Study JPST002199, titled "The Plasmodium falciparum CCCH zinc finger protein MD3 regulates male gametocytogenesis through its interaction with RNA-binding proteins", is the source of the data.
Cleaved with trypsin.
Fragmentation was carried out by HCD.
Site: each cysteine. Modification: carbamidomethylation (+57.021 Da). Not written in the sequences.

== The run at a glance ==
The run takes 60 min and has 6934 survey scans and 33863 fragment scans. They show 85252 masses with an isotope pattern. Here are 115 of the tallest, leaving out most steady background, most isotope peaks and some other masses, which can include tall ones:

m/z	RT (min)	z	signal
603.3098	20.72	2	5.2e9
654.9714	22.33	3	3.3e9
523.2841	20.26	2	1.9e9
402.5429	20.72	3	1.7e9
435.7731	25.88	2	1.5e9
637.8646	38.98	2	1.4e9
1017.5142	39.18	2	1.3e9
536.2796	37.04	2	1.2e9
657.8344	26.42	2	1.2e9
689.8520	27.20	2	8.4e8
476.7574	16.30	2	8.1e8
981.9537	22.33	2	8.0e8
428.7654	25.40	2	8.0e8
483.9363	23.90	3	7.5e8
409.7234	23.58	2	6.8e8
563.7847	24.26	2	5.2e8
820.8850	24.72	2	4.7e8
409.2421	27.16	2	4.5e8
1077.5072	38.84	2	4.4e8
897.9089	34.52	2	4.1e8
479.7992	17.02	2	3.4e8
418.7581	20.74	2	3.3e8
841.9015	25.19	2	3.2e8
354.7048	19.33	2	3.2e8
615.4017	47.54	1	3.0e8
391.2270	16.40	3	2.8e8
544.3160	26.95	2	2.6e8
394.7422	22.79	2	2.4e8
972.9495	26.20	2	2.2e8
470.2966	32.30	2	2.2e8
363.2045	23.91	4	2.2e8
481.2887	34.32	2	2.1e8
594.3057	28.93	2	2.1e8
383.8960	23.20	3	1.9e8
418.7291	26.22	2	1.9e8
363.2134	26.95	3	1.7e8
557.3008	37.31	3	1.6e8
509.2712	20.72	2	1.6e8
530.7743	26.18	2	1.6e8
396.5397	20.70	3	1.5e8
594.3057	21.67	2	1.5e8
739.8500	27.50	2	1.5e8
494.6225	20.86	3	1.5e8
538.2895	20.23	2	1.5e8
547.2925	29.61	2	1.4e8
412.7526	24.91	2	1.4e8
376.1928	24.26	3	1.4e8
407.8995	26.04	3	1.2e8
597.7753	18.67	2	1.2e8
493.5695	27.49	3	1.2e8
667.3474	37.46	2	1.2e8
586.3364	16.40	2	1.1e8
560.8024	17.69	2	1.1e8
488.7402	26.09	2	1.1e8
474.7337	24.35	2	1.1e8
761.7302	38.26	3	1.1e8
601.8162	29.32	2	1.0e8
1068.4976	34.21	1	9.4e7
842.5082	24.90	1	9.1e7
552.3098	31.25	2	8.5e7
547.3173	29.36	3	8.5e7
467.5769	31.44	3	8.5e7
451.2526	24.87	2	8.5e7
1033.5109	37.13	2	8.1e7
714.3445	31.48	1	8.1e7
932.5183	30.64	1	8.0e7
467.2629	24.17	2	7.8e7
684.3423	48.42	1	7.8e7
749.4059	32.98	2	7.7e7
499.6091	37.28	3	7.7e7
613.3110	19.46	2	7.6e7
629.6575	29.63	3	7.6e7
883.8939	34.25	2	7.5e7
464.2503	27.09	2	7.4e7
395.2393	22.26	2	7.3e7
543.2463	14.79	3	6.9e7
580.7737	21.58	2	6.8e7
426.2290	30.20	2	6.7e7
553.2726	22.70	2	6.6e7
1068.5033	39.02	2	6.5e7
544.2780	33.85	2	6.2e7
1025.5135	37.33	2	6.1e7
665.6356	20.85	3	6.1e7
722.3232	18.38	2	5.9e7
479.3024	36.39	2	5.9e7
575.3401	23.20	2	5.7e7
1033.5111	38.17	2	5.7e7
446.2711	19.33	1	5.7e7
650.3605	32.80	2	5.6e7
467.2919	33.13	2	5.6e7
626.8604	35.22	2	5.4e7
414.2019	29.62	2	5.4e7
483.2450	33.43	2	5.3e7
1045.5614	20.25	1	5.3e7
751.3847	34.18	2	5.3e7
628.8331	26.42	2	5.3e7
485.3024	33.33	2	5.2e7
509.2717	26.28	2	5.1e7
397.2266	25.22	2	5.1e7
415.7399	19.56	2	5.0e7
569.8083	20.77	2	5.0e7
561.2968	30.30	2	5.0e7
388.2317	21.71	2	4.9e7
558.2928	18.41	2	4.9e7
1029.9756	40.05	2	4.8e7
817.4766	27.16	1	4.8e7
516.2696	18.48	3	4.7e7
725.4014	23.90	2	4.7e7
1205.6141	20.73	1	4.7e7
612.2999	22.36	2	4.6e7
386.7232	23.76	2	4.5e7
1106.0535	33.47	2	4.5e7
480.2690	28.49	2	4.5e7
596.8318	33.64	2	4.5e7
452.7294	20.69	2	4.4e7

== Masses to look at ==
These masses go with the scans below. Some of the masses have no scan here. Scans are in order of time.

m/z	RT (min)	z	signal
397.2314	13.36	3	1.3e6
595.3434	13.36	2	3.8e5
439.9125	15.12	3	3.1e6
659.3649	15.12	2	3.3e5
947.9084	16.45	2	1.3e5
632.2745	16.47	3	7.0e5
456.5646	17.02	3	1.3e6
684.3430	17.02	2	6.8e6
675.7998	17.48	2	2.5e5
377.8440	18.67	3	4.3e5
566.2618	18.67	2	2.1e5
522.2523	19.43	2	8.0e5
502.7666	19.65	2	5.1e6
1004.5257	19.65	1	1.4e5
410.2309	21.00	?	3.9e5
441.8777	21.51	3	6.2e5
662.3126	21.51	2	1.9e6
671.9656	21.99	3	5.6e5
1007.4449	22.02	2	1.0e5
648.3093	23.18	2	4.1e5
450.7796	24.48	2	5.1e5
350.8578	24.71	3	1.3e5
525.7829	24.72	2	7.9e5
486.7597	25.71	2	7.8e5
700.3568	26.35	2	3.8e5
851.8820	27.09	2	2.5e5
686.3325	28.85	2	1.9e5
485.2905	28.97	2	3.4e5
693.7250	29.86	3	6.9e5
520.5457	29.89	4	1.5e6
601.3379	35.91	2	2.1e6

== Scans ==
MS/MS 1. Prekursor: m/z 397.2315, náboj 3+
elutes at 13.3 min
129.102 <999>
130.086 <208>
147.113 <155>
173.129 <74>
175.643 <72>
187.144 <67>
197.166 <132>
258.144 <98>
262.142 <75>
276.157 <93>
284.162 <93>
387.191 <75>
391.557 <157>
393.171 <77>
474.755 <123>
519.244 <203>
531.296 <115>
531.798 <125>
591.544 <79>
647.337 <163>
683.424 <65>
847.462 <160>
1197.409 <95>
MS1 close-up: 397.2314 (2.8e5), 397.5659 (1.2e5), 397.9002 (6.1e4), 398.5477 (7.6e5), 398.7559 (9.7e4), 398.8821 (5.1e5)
Match: KLTSIKNEEK, probability 99%
Ion assignments:
- y1+, 147.113
- y2+, 276.157
- y4+, 519.244
- y5+, 647.337
- y7+, 847.462
- y8++, 474.755
- y9++, 531.296
- y1-H2O+, 129.102
- y1-NH3+, 130.086
- y2-H2O+, 258.144
- y3-H2O+, 387.191
- prec-NH3+++, 391.557
- y9++ isotope, 531.798

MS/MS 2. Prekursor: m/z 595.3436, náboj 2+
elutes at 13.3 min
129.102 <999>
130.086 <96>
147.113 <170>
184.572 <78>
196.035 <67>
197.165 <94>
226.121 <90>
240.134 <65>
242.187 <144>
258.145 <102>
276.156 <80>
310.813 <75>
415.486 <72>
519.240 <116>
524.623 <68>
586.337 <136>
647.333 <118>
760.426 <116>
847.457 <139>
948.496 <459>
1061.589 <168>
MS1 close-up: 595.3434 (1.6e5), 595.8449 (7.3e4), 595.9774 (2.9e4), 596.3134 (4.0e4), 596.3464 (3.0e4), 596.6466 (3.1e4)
The same neutral mass as scan 1, at another charge and at about the same time. Shared peaks include that scan's y1+, y2+, y4+, y5+ and y7+.
Match: KLTSIKNEEK, probability 99%
Ion assignments:
- y1+, 147.113
- y2+, 276.156
- y4+, 519.240
- y5+, 647.333
- y6+, 760.426
- y7+, 847.457
- y8+, 948.496
- y9+, 1061.589
- b2+, 242.187
- y1-H2O+, 129.102
- y1-NH3+, 130.086
- y2-H2O+, 258.145
- prec-H2O++, 586.337

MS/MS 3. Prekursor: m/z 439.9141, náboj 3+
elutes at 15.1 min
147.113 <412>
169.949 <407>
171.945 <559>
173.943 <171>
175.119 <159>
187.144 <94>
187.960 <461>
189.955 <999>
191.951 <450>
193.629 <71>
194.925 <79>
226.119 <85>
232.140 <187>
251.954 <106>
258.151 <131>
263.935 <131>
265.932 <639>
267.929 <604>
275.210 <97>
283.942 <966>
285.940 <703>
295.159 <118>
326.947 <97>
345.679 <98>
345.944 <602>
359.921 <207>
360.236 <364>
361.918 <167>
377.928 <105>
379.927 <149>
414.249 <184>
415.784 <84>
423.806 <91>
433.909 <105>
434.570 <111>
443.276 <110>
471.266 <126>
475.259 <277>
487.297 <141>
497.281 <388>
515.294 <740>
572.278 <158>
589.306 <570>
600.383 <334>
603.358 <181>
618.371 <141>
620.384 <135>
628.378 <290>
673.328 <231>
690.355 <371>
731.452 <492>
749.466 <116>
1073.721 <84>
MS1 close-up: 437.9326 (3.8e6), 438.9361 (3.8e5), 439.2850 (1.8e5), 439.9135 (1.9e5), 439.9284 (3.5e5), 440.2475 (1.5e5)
Match: SRGITITNDKGR, probability 99%
Ion assignments:
- y1+, 175.119
- y2+, 232.140
- y3+, 360.236
- y4+, 475.259
- y5+, 589.306
- y5++, 295.159
- y6+, 690.355
- y6++, 345.679
- b4+, 414.249
- b5+, 515.294
- b5++, 258.151
- b6+, 628.378
- y5-NH3+, 572.278
- y6-NH3+, 673.328
- b5-H2O+, 497.281
- a5+, 487.297
- a6+, 600.383
- prec-H2O+++, 433.909

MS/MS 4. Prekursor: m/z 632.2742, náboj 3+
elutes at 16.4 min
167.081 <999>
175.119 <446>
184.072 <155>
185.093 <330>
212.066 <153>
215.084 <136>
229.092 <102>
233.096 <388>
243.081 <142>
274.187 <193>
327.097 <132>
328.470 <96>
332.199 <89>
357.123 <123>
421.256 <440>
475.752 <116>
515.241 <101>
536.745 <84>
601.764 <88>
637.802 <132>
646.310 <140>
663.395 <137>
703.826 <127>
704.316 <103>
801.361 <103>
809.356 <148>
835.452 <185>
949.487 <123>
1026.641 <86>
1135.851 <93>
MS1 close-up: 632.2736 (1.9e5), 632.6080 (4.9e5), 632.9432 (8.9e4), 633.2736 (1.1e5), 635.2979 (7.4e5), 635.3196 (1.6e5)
Match: EMNNDNNNNGDNKFVR, probability 99%
Ion assignments:
- y1+, 175.119
- y2+, 274.187
- y3+, 421.256
- y5+, 663.395
- y5++, 332.199
- y7+, 835.452
- y8+, 949.487
- y11++, 646.310
- y12++, 703.826
- y11-NH3++, 637.802
- y14-NH3++, 809.356
- b2-H2O+, 243.081
- b3-H2O+, 357.123
- a2+, 233.096
- int(NN), 229.092

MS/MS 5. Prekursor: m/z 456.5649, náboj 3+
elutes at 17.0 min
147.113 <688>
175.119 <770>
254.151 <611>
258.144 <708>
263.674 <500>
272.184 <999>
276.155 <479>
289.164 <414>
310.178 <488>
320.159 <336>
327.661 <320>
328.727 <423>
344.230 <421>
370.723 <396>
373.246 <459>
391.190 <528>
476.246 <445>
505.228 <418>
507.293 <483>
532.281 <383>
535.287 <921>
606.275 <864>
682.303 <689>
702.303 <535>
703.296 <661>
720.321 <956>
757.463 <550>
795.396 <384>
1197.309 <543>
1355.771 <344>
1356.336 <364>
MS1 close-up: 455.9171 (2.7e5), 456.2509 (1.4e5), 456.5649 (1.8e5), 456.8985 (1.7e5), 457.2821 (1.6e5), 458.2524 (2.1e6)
Match: SKGVYINTNDEK, probability 99%
Ion assignments:
- y1+, 147.113
- y2+, 276.155
- y3+, 391.190
- y4+, 505.228
- y5+, 606.275
- y6+, 720.321
- b5+, 535.287
- y2-H2O+, 258.144
- y6-H2O+, 702.303
- y6-NH3+, 703.296
- a5+, 507.293

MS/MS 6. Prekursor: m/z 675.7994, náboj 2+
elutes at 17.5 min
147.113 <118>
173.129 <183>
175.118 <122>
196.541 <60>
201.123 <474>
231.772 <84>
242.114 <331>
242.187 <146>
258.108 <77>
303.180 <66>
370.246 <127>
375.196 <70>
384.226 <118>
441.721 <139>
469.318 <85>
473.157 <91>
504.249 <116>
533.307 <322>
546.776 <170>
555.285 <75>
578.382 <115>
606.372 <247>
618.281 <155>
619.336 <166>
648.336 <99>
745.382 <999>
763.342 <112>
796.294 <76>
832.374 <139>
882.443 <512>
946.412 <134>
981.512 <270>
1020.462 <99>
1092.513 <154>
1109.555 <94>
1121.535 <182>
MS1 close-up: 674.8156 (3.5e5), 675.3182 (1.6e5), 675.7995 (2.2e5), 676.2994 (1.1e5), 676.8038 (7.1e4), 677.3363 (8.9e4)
Match: (+42.01)-AQYNDVNENNK, probability 99%
Ion assignments:
- y1+, 147.113
- y3+, 375.196
- y4+, 504.249
- y5+, 618.281
- y7+, 832.374
- y8+, 946.412
- b2+, 242.114

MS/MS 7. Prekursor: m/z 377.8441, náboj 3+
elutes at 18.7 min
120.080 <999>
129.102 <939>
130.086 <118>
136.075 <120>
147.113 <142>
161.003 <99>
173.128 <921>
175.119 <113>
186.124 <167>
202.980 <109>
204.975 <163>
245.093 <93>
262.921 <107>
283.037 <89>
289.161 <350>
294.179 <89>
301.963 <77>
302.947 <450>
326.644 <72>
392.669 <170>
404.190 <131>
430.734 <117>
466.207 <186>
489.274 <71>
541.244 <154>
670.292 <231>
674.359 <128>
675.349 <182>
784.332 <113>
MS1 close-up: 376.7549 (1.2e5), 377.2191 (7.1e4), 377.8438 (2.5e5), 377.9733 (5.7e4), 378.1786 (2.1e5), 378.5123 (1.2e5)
Match: SIFNEHDNR, probability 99%
Ion assignments:
- y1+, 175.119
- y2+, 289.161
- y3+, 404.190
- y4+, 541.244
- y5+, 670.292
- y6+, 784.332
- y6++, 392.669
- y7++, 466.207
- y5-H2O++, 326.644
- a2+, 173.128
- Imm-F, 120.080

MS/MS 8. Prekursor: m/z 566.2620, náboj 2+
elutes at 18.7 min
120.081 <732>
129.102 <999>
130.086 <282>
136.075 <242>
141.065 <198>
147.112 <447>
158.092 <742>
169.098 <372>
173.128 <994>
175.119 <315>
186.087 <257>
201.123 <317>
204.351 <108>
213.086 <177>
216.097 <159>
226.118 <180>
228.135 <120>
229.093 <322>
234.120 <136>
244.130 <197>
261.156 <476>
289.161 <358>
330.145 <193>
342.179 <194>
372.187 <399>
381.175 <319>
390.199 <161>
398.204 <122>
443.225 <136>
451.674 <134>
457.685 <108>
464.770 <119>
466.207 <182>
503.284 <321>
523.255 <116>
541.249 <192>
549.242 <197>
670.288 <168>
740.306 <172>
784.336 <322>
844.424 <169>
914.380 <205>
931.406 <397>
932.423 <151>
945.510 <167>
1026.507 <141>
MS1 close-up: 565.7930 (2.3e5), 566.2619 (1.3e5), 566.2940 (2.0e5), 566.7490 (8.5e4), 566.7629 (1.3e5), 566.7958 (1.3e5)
Same neutral mass as scan 7, at another charge and at about the same time. Shared peaks include scan 7's y1+, y2+, y4+, y5+, y6+ and y7++.
Match: SIFNEHDNR, probability 99%
Ion assignments:
- y1+, 175.119
- y2+, 289.161
- y4+, 541.249
- y5+, 670.288
- y6+, 784.336
- y7+, 931.406
- y7++, 466.207
- b2+, 201.123
- y1-NH3+, 158.092
- y7-NH3+, 914.380
- y7-NH3++, 457.685
- a2+, 173.128
- Imm-F, 120.081

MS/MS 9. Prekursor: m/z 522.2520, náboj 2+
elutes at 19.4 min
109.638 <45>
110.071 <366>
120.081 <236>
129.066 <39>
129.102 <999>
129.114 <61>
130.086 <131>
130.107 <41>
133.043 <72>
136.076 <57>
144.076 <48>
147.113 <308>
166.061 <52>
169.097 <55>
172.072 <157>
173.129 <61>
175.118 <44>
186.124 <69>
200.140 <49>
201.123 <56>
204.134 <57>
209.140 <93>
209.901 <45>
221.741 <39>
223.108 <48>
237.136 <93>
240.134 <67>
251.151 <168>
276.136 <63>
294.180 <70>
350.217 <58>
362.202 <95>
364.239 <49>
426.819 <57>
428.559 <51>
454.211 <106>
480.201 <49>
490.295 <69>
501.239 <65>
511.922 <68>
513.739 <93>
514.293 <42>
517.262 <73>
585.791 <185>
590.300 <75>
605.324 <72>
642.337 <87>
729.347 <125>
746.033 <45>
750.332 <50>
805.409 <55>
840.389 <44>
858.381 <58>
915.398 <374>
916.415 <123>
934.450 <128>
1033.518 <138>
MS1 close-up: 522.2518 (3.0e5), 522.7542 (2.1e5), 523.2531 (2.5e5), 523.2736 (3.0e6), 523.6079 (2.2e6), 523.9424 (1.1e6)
Match: KGEFQCFK, probability 99%
Ion assignments:
- y1+, 147.113
- y2+, 294.180
- y3+, 454.211
- y5+, 729.347
- y6+, 858.381
- y7+, 915.398
- b2+, 186.124
- b5+, 590.300
- b6+, 750.332
- y1-H2O+, 129.102
- y1-NH3+, 130.086
- b2-NH3+, 169.097
- b4-NH3++, 223.108
- prec-NH3++, 513.739
- Imm-F, 120.081
- Imm-C(cam), 133.043
- y1-H2O+ isotope, 130.107

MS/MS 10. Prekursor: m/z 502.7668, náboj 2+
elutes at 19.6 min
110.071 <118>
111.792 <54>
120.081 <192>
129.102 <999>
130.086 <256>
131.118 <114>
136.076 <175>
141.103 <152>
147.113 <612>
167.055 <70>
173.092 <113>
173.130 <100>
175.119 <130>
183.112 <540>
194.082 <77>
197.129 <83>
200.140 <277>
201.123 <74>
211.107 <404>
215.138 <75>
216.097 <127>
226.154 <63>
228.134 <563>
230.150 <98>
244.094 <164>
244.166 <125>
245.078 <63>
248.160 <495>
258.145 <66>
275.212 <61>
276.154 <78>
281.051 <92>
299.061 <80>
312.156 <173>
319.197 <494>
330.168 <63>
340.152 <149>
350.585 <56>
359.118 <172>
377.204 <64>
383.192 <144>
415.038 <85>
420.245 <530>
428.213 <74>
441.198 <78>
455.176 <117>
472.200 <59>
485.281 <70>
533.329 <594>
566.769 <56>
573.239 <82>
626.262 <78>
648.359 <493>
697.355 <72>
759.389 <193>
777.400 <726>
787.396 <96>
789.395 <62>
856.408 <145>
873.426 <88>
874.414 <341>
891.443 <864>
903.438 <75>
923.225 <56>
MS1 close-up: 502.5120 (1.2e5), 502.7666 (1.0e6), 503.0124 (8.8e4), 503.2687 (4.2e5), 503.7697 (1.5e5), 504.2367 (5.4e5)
Match: LNEDLTATK, probability 99%
Ion assignments:
- y1+, 147.113
- y2+, 248.160
- y3+, 319.197
- y4+, 420.245
- y5+, 533.329
- y6+, 648.359
- y7+, 777.400
- y8+, 891.443
- b2+, 228.134
- b4+, 472.200
- y1-H2O+, 129.102
- y1-NH3+, 130.086
- y2-H2O+, 230.150
- y7-H2O+, 759.389
- y8-H2O+, 873.426
- y8-NH3+, 874.414
- b2-NH3+, 211.107
- b3-NH3+, 340.152
- b4-NH3+, 455.176
- a2+, 200.140
- int(TA), 173.092
- int(LT-H2O), 197.129
- int(LT), 215.138
- int(NE-CO), 216.097
- int(NE), 244.094
- int(ED), 245.078
- int(DLT-H2O), 312.156
- int(DLT), 330.168
- int(NED), 359.118

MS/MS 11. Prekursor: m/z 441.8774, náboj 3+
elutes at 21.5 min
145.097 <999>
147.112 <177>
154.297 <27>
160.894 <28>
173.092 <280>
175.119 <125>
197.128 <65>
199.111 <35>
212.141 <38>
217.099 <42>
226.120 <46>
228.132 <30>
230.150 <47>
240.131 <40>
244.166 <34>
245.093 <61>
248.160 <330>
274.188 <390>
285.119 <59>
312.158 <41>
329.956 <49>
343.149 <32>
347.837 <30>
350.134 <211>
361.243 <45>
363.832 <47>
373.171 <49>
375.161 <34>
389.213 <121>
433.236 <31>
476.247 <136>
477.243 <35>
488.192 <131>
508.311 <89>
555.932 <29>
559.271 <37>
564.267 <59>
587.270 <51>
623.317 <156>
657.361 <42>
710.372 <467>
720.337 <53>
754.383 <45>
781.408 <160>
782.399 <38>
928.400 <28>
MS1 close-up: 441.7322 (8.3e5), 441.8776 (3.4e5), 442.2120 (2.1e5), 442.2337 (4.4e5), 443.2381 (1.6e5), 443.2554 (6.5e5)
Match: KEDDVNFSDVR, probability 99%
Ion assignments:
- y1+, 175.119
- y2+, 274.188
- y3+, 389.213
- y4+, 476.247
- y5+, 623.317
- y5++, 312.158
- b3+, 373.171
- b4+, 488.192
- b5+, 587.270
- y6-NH3+, 720.337
- b2-H2O+, 240.131
- a2+, 230.150
- a5+, 559.271
- int(FSD), 350.134
Another precursor seems to contribute: TASDFITK/2 at m/z 441.73, with y1+ 147.112, b2+ 173.092, y2+ 248.160, y3+ 361.243, y4+ 508.311, y6+ 710.372, y7+ 781.408

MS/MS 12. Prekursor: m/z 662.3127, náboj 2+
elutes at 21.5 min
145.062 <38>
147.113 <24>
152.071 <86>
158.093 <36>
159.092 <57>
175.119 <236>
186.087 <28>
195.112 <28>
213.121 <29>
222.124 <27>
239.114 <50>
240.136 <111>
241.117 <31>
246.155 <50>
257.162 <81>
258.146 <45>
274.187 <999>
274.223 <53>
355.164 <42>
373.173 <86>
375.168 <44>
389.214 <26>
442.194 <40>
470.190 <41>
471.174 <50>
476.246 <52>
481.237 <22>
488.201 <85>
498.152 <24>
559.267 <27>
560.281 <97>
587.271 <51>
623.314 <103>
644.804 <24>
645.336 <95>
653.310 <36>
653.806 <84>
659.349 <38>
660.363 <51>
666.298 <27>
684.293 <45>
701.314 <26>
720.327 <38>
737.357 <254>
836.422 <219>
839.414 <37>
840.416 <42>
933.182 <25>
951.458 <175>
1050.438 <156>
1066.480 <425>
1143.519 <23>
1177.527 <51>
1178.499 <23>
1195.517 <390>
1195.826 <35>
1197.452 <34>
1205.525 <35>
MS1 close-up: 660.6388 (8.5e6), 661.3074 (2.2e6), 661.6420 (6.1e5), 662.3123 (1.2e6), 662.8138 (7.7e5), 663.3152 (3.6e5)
The same neutral mass as scan 11, in a different charge state and at about the same time. Recurring here: that scan's b3+, b4+, b5+, y1+, y2+, y3+, y4+ and y5+.
Match: KEDDVNFSDVR, probability 99%
Ion assignments:
- y1+, 175.119
- y2+, 274.187
- y3+, 389.214
- y4+, 476.246
- y5+, 623.314
- y6+, 737.357
- y7+, 836.422
- y8+, 951.458
- y9+, 1066.480
- y10+, 1195.517
- b2+, 258.146
- b3+, 373.173
- b4+, 488.201
- b5+, 587.271
- b6+, 701.314
- b9+, 1050.438
- y1-NH3+, 158.093
- y2-NH3+, 257.162
- y6-NH3+, 720.327
- y10-H2O+, 1177.527
- y10-NH3+, 1178.499
- b2-H2O+, 240.136
- b2-NH3+, 241.117
- b3-H2O+, 355.164
- b4-H2O+, 470.190
- b4-NH3+, 471.174
- b6-NH3+, 684.293
- prec-H2O++, 653.310
- prec-NH3++, 653.806

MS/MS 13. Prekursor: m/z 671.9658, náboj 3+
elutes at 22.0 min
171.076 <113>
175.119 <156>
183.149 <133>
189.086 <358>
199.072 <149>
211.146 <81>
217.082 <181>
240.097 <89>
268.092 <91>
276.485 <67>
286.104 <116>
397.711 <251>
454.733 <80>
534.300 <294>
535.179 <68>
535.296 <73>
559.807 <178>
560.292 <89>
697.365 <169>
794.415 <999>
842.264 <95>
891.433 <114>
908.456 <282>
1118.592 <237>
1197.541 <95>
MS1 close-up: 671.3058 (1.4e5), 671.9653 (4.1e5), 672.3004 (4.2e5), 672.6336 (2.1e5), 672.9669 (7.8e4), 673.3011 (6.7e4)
Match: DTSTNDM(+15.99)DPLNPYGSSKR, probability 90%
Ion assignments:
- y1+, 175.119
- y5+, 534.300
- y6+, 697.365
- y7+, 794.415
- y7++, 397.711
- y8+, 908.456
- y8++, 454.733
- y10+, 1118.592
- y10++, 559.807
- b2+, 217.082
- y8-NH3+, 891.433
- b2-H2O+, 199.072
- b3-H2O+, 286.104
- a2+, 189.086
- int(PL-CO), 183.149
- int(PL), 211.146

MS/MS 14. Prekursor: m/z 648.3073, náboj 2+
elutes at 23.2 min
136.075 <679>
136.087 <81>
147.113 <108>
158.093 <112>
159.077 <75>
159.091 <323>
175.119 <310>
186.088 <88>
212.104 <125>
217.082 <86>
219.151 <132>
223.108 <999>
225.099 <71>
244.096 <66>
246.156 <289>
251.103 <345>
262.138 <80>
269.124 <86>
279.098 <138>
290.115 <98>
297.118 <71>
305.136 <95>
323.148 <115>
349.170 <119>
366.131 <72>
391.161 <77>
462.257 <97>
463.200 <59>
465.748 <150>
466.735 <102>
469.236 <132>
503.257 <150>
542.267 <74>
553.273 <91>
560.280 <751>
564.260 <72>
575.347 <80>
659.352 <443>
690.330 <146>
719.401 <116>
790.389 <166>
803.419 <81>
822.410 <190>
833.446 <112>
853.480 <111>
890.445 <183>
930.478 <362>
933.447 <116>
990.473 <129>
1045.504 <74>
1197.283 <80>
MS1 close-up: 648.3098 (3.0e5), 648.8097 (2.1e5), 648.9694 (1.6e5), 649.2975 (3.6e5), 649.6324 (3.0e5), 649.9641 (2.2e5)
Match: SYDPNGSIISDK, probability 99%
Ion assignments:
- y1+, 147.113
- y2+, 262.138
- y3+, 349.170
- y4+, 462.257
- y5+, 575.347
- y7+, 719.401
- y8+, 833.446
- y9+, 930.478
- y9++, 465.748
- y10+, 1045.504
- b2+, 251.103
- b3+, 366.131
- a2+, 223.108
- int(PNG), 269.124
- Imm-Y, 136.075

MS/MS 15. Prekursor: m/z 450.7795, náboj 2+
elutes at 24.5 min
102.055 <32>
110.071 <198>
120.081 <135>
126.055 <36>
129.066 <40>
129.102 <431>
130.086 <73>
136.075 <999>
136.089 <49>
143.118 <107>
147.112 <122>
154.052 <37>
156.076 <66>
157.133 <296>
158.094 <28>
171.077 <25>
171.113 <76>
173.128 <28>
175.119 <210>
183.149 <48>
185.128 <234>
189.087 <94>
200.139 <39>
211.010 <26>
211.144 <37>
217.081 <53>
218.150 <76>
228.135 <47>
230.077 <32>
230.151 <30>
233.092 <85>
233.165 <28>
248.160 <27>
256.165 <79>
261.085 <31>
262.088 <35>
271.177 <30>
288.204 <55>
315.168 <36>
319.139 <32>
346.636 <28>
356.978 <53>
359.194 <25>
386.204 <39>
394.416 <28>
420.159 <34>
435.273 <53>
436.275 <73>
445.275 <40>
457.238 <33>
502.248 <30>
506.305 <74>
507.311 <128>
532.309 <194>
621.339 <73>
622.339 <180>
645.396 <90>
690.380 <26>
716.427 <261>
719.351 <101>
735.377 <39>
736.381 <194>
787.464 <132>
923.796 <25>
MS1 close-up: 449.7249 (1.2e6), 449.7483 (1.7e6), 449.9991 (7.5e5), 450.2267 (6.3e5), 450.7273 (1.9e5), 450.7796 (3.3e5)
Match: IAALSGGIAK, probability 99%
Ion assignments:
- y1+, 147.112
- y2+, 218.150
- y5+, 445.275
- y6+, 532.309
- y7+, 645.396
- y8+, 716.427
- y9+, 787.464
- b2+, 185.128
- b3+, 256.165
- y1-H2O+, 129.102
- y1-NH3+, 130.086
- y2-H2O+, 200.139
- a2+, 157.133
- int(GGI), 228.135
- int(LSGG), 315.168

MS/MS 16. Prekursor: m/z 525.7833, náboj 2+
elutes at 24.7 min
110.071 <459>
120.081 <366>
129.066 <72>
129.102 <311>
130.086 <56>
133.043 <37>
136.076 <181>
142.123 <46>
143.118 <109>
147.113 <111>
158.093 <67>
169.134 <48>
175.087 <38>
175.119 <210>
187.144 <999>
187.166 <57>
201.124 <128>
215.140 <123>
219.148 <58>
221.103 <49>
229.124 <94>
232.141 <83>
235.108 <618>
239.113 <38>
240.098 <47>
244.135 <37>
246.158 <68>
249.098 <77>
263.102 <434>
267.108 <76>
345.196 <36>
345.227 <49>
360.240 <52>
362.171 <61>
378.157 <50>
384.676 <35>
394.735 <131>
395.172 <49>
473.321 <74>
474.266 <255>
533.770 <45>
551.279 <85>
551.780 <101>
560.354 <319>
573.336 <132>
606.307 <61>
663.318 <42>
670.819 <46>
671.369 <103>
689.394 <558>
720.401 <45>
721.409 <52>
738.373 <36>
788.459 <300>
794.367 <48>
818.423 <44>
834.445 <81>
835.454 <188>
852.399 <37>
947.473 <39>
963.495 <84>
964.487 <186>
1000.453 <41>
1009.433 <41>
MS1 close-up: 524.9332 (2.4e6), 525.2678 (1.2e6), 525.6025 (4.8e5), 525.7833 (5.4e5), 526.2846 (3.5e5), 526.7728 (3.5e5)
Match: DFVESLKGR, probability 99%
Ion assignments:
- y1+, 175.119
- y2+, 232.141
- y3+, 360.240
- y4+, 473.321
- y5+, 560.354
- y6+, 689.394
- y7+, 788.459
- y7++, 394.735
- b2+, 263.102
- b3+, 362.171
- y1-NH3+, 158.093
- a2+, 235.108
- Imm-F, 120.081
Another precursor seems to contribute: TLEQHENFVEVAR/3 at m/z 524.60, with b2+ 215.140, y2+ 246.158, y3+ 345.227, y4+ 474.266, y5+ 573.336, y6+ 720.401, y7+ 834.445, y8+ 963.495

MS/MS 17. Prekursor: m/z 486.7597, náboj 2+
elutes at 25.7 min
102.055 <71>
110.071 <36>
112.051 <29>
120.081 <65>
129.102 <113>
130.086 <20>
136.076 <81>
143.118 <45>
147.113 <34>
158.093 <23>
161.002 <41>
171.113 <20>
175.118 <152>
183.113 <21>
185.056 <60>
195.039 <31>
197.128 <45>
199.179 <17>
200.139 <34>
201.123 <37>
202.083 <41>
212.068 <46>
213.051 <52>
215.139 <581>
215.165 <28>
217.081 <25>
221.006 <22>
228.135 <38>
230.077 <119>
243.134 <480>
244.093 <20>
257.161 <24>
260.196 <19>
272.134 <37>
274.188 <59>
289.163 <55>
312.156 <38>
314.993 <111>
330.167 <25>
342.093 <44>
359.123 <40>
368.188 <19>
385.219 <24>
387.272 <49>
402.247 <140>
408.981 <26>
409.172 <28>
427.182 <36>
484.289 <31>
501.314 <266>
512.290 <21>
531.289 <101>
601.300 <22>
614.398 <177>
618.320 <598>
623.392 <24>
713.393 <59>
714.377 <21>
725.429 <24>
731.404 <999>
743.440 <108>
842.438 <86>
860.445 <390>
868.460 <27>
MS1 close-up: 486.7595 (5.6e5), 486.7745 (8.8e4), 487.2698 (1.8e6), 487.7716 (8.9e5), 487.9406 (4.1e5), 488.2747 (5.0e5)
Match: DNELNIVR, probability 99%
Ion assignments:
- y1+, 175.118
- y2+, 274.188
- y3+, 387.272
- y4+, 501.314
- y5+, 614.398
- y6+, 743.440
- b2+, 230.077
- b3+, 359.123
- y1-NH3+, 158.093
- y2-NH3+, 257.161
- y4-NH3+, 484.289
- y6-H2O+, 725.429
- b2-H2O+, 212.068
- b2-NH3+, 213.051
- b3-NH3+, 342.093
- a2+, 202.083
- Imm-E, 102.055

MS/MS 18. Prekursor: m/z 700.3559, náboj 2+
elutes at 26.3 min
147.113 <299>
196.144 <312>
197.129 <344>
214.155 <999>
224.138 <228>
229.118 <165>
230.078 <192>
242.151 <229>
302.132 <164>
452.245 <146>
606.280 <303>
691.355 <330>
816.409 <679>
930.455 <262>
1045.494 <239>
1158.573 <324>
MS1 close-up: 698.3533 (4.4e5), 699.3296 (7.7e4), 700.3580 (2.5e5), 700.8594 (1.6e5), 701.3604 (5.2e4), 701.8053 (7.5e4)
Match: QIIDNPINTDEK, probability 99%
Ion assignments:
- y1+, 147.113
- y5+, 606.280
- y7+, 816.409
- y8+, 930.455
- y9+, 1045.494
- y10+, 1158.573
- b2+, 242.151
- b2-H2O+, 224.138
- b4-H2O+, 452.245
- a2+, 214.155
- prec-H2O++, 691.355
- int(ID), 229.118
- int(DN), 230.078

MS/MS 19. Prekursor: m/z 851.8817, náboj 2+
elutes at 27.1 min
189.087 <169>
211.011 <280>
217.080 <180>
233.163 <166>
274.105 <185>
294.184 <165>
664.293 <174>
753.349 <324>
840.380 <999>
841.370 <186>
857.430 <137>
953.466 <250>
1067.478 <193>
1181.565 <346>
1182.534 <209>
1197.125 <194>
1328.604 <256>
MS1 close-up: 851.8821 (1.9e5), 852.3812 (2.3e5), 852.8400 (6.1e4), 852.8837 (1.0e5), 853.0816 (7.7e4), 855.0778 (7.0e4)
Match: SEGTFNNISGGEDTFK, probability 99%
Ion assignments:
- y2+, 294.184
- y7+, 753.349
- y8+, 840.380
- y9+, 953.466
- y11+, 1181.565
- y12+, 1328.604
- b2+, 217.080
- b3+, 274.105
- a2+, 189.087

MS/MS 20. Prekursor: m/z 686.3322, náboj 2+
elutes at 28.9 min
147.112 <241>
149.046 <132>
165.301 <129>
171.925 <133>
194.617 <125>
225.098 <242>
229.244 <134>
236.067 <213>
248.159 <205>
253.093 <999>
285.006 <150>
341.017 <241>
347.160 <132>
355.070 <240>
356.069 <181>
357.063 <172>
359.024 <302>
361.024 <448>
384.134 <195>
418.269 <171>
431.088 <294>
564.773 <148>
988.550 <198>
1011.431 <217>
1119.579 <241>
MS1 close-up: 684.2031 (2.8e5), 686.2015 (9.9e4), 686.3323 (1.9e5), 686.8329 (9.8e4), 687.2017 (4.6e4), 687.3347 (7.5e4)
Match: DHMNDIDLGLTK, probability 99%
Ion assignments:
- y1+, 147.112
- y2+, 248.159
- y4+, 418.269
- y9+, 988.550
- y10+, 1119.579
- b2+, 253.093
- b3+, 384.134
- b9+, 1011.431
- a2+, 225.098

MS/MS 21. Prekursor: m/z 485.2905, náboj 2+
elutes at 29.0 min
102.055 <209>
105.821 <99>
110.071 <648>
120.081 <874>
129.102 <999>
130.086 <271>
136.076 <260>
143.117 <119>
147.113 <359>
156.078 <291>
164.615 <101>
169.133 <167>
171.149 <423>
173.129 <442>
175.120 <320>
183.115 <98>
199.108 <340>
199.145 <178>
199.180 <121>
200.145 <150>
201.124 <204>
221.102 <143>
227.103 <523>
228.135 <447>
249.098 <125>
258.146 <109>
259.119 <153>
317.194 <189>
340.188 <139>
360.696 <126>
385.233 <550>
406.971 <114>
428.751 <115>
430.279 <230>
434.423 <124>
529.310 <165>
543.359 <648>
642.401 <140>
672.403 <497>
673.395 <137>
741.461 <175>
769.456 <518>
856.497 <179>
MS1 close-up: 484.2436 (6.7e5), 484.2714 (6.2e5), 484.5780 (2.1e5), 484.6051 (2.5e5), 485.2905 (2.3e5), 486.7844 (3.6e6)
Match: ISPEILAAR, probability 99%
Ion assignments:
- y1+, 175.120
- y3+, 317.194
- y4+, 430.279
- y5+, 543.359
- y6+, 672.403
- y7+, 769.456
- y7++, 385.233
- y8+, 856.497
- y8++, 428.751
- b2+, 201.124
- b2-H2O+, 183.115
- a2+, 173.129
- int(PEI), 340.188
- Imm-E, 102.055

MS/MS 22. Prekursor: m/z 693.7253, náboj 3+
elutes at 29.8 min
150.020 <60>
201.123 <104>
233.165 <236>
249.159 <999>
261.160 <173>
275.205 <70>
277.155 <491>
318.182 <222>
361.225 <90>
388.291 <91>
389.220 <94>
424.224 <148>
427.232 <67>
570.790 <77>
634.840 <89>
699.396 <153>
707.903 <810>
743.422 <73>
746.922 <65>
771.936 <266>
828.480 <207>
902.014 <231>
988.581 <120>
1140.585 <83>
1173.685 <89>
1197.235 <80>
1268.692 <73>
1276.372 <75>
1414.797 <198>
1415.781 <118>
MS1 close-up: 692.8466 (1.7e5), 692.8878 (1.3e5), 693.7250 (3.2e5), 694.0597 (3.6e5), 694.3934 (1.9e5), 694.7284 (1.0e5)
Match: YIFLGAPGSGKGTQSLNLKK, probability 90%
Ion assignments:
- y2+, 275.205
- y3+, 388.291
- y9+, 988.581
- y11+, 1173.685
- y14+, 1414.797
- y14++, 707.903
- y15++, 743.422
- y16++, 771.936
- y17++, 828.480
- y18++, 902.014
- b2+, 277.155
- b3+, 424.224
- y14-NH3++, 699.396
- a2+, 249.159
- int(SL), 201.123
- int(IF-CO), 233.165
- int(IF), 261.160
- int(FLG), 318.182
- int(FLGA), 389.220
- int(PGSGK), 427.232

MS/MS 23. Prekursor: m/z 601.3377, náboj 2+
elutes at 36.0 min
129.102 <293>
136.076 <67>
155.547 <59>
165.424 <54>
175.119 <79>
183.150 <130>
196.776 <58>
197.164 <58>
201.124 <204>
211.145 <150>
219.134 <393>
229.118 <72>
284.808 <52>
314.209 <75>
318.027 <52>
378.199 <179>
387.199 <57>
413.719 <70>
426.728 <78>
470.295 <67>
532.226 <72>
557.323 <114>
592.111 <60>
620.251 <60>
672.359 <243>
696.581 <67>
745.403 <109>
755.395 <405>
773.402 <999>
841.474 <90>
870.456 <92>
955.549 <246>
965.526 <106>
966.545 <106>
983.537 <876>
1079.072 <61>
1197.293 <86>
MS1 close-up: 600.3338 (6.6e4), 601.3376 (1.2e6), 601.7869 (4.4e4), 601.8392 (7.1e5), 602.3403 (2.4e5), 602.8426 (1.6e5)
Match: KIDLSDTPLLS, probability 99%
Ion assignments:
- y2+, 219.134
- b4+, 470.295
- b5+, 557.323
- b6+, 672.359
- b7+, 773.402
- b7++, 387.199
- b8+, 870.456
- b9+, 983.537
- y2-H2O+, 201.124
- y3-H2O+, 314.209
- b7-H2O+, 755.395
- b7-H2O++, 378.199
- b8-H2O++, 426.728
- b9-H2O+, 965.526
- a7+, 745.403
- a9+, 955.549
- int(PL-CO), 183.150
- int(PL), 211.145
- int(ID), 229.118

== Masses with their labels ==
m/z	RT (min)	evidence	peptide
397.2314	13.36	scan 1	KLTSIKNEEK
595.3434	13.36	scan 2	KLTSIKNEEK
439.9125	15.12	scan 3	SRGITITNDKGR
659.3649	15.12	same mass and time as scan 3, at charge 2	SRGITITNDKGR
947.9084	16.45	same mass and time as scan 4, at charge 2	EMNNDNNNNGDNKFVR
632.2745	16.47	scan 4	EMNNDNNNNGDNKFVR
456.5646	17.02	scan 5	SKGVYINTNDEK
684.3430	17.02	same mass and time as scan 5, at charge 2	SKGVYINTNDEK
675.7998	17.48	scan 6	(+42.01)-AQYNDVNENNK
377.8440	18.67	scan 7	SIFNEHDNR
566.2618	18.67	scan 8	SIFNEHDNR
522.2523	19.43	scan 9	KGEFQCFK
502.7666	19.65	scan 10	LNEDLTATK
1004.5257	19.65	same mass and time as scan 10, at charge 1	LNEDLTATK
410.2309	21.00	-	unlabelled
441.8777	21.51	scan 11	KEDDVNFSDVR
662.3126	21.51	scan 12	KEDDVNFSDVR
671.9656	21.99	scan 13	DTSTNDM(+15.99)DPLNPYGSSKR
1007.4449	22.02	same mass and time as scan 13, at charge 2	DTSTNDM(+15.99)DPLNPYGSSKR
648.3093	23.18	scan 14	SYDPNGSIISDK
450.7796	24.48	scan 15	IAALSGGIAK
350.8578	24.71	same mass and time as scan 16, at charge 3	DFVESLKGR
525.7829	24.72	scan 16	DFVESLKGR
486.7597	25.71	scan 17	DNELNIVR
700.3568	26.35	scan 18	QIIDNPINTDEK
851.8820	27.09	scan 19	SEGTFNNISGGEDTFK
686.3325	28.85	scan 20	DHMNDIDLGLTK
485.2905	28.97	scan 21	ISPEILAAR
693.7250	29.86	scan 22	YIFLGAPGSGKGTQSLNLKK
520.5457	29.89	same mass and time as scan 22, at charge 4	YIFLGAPGSGKGTQSLNLKK
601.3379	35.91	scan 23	KIDLSDTPLLS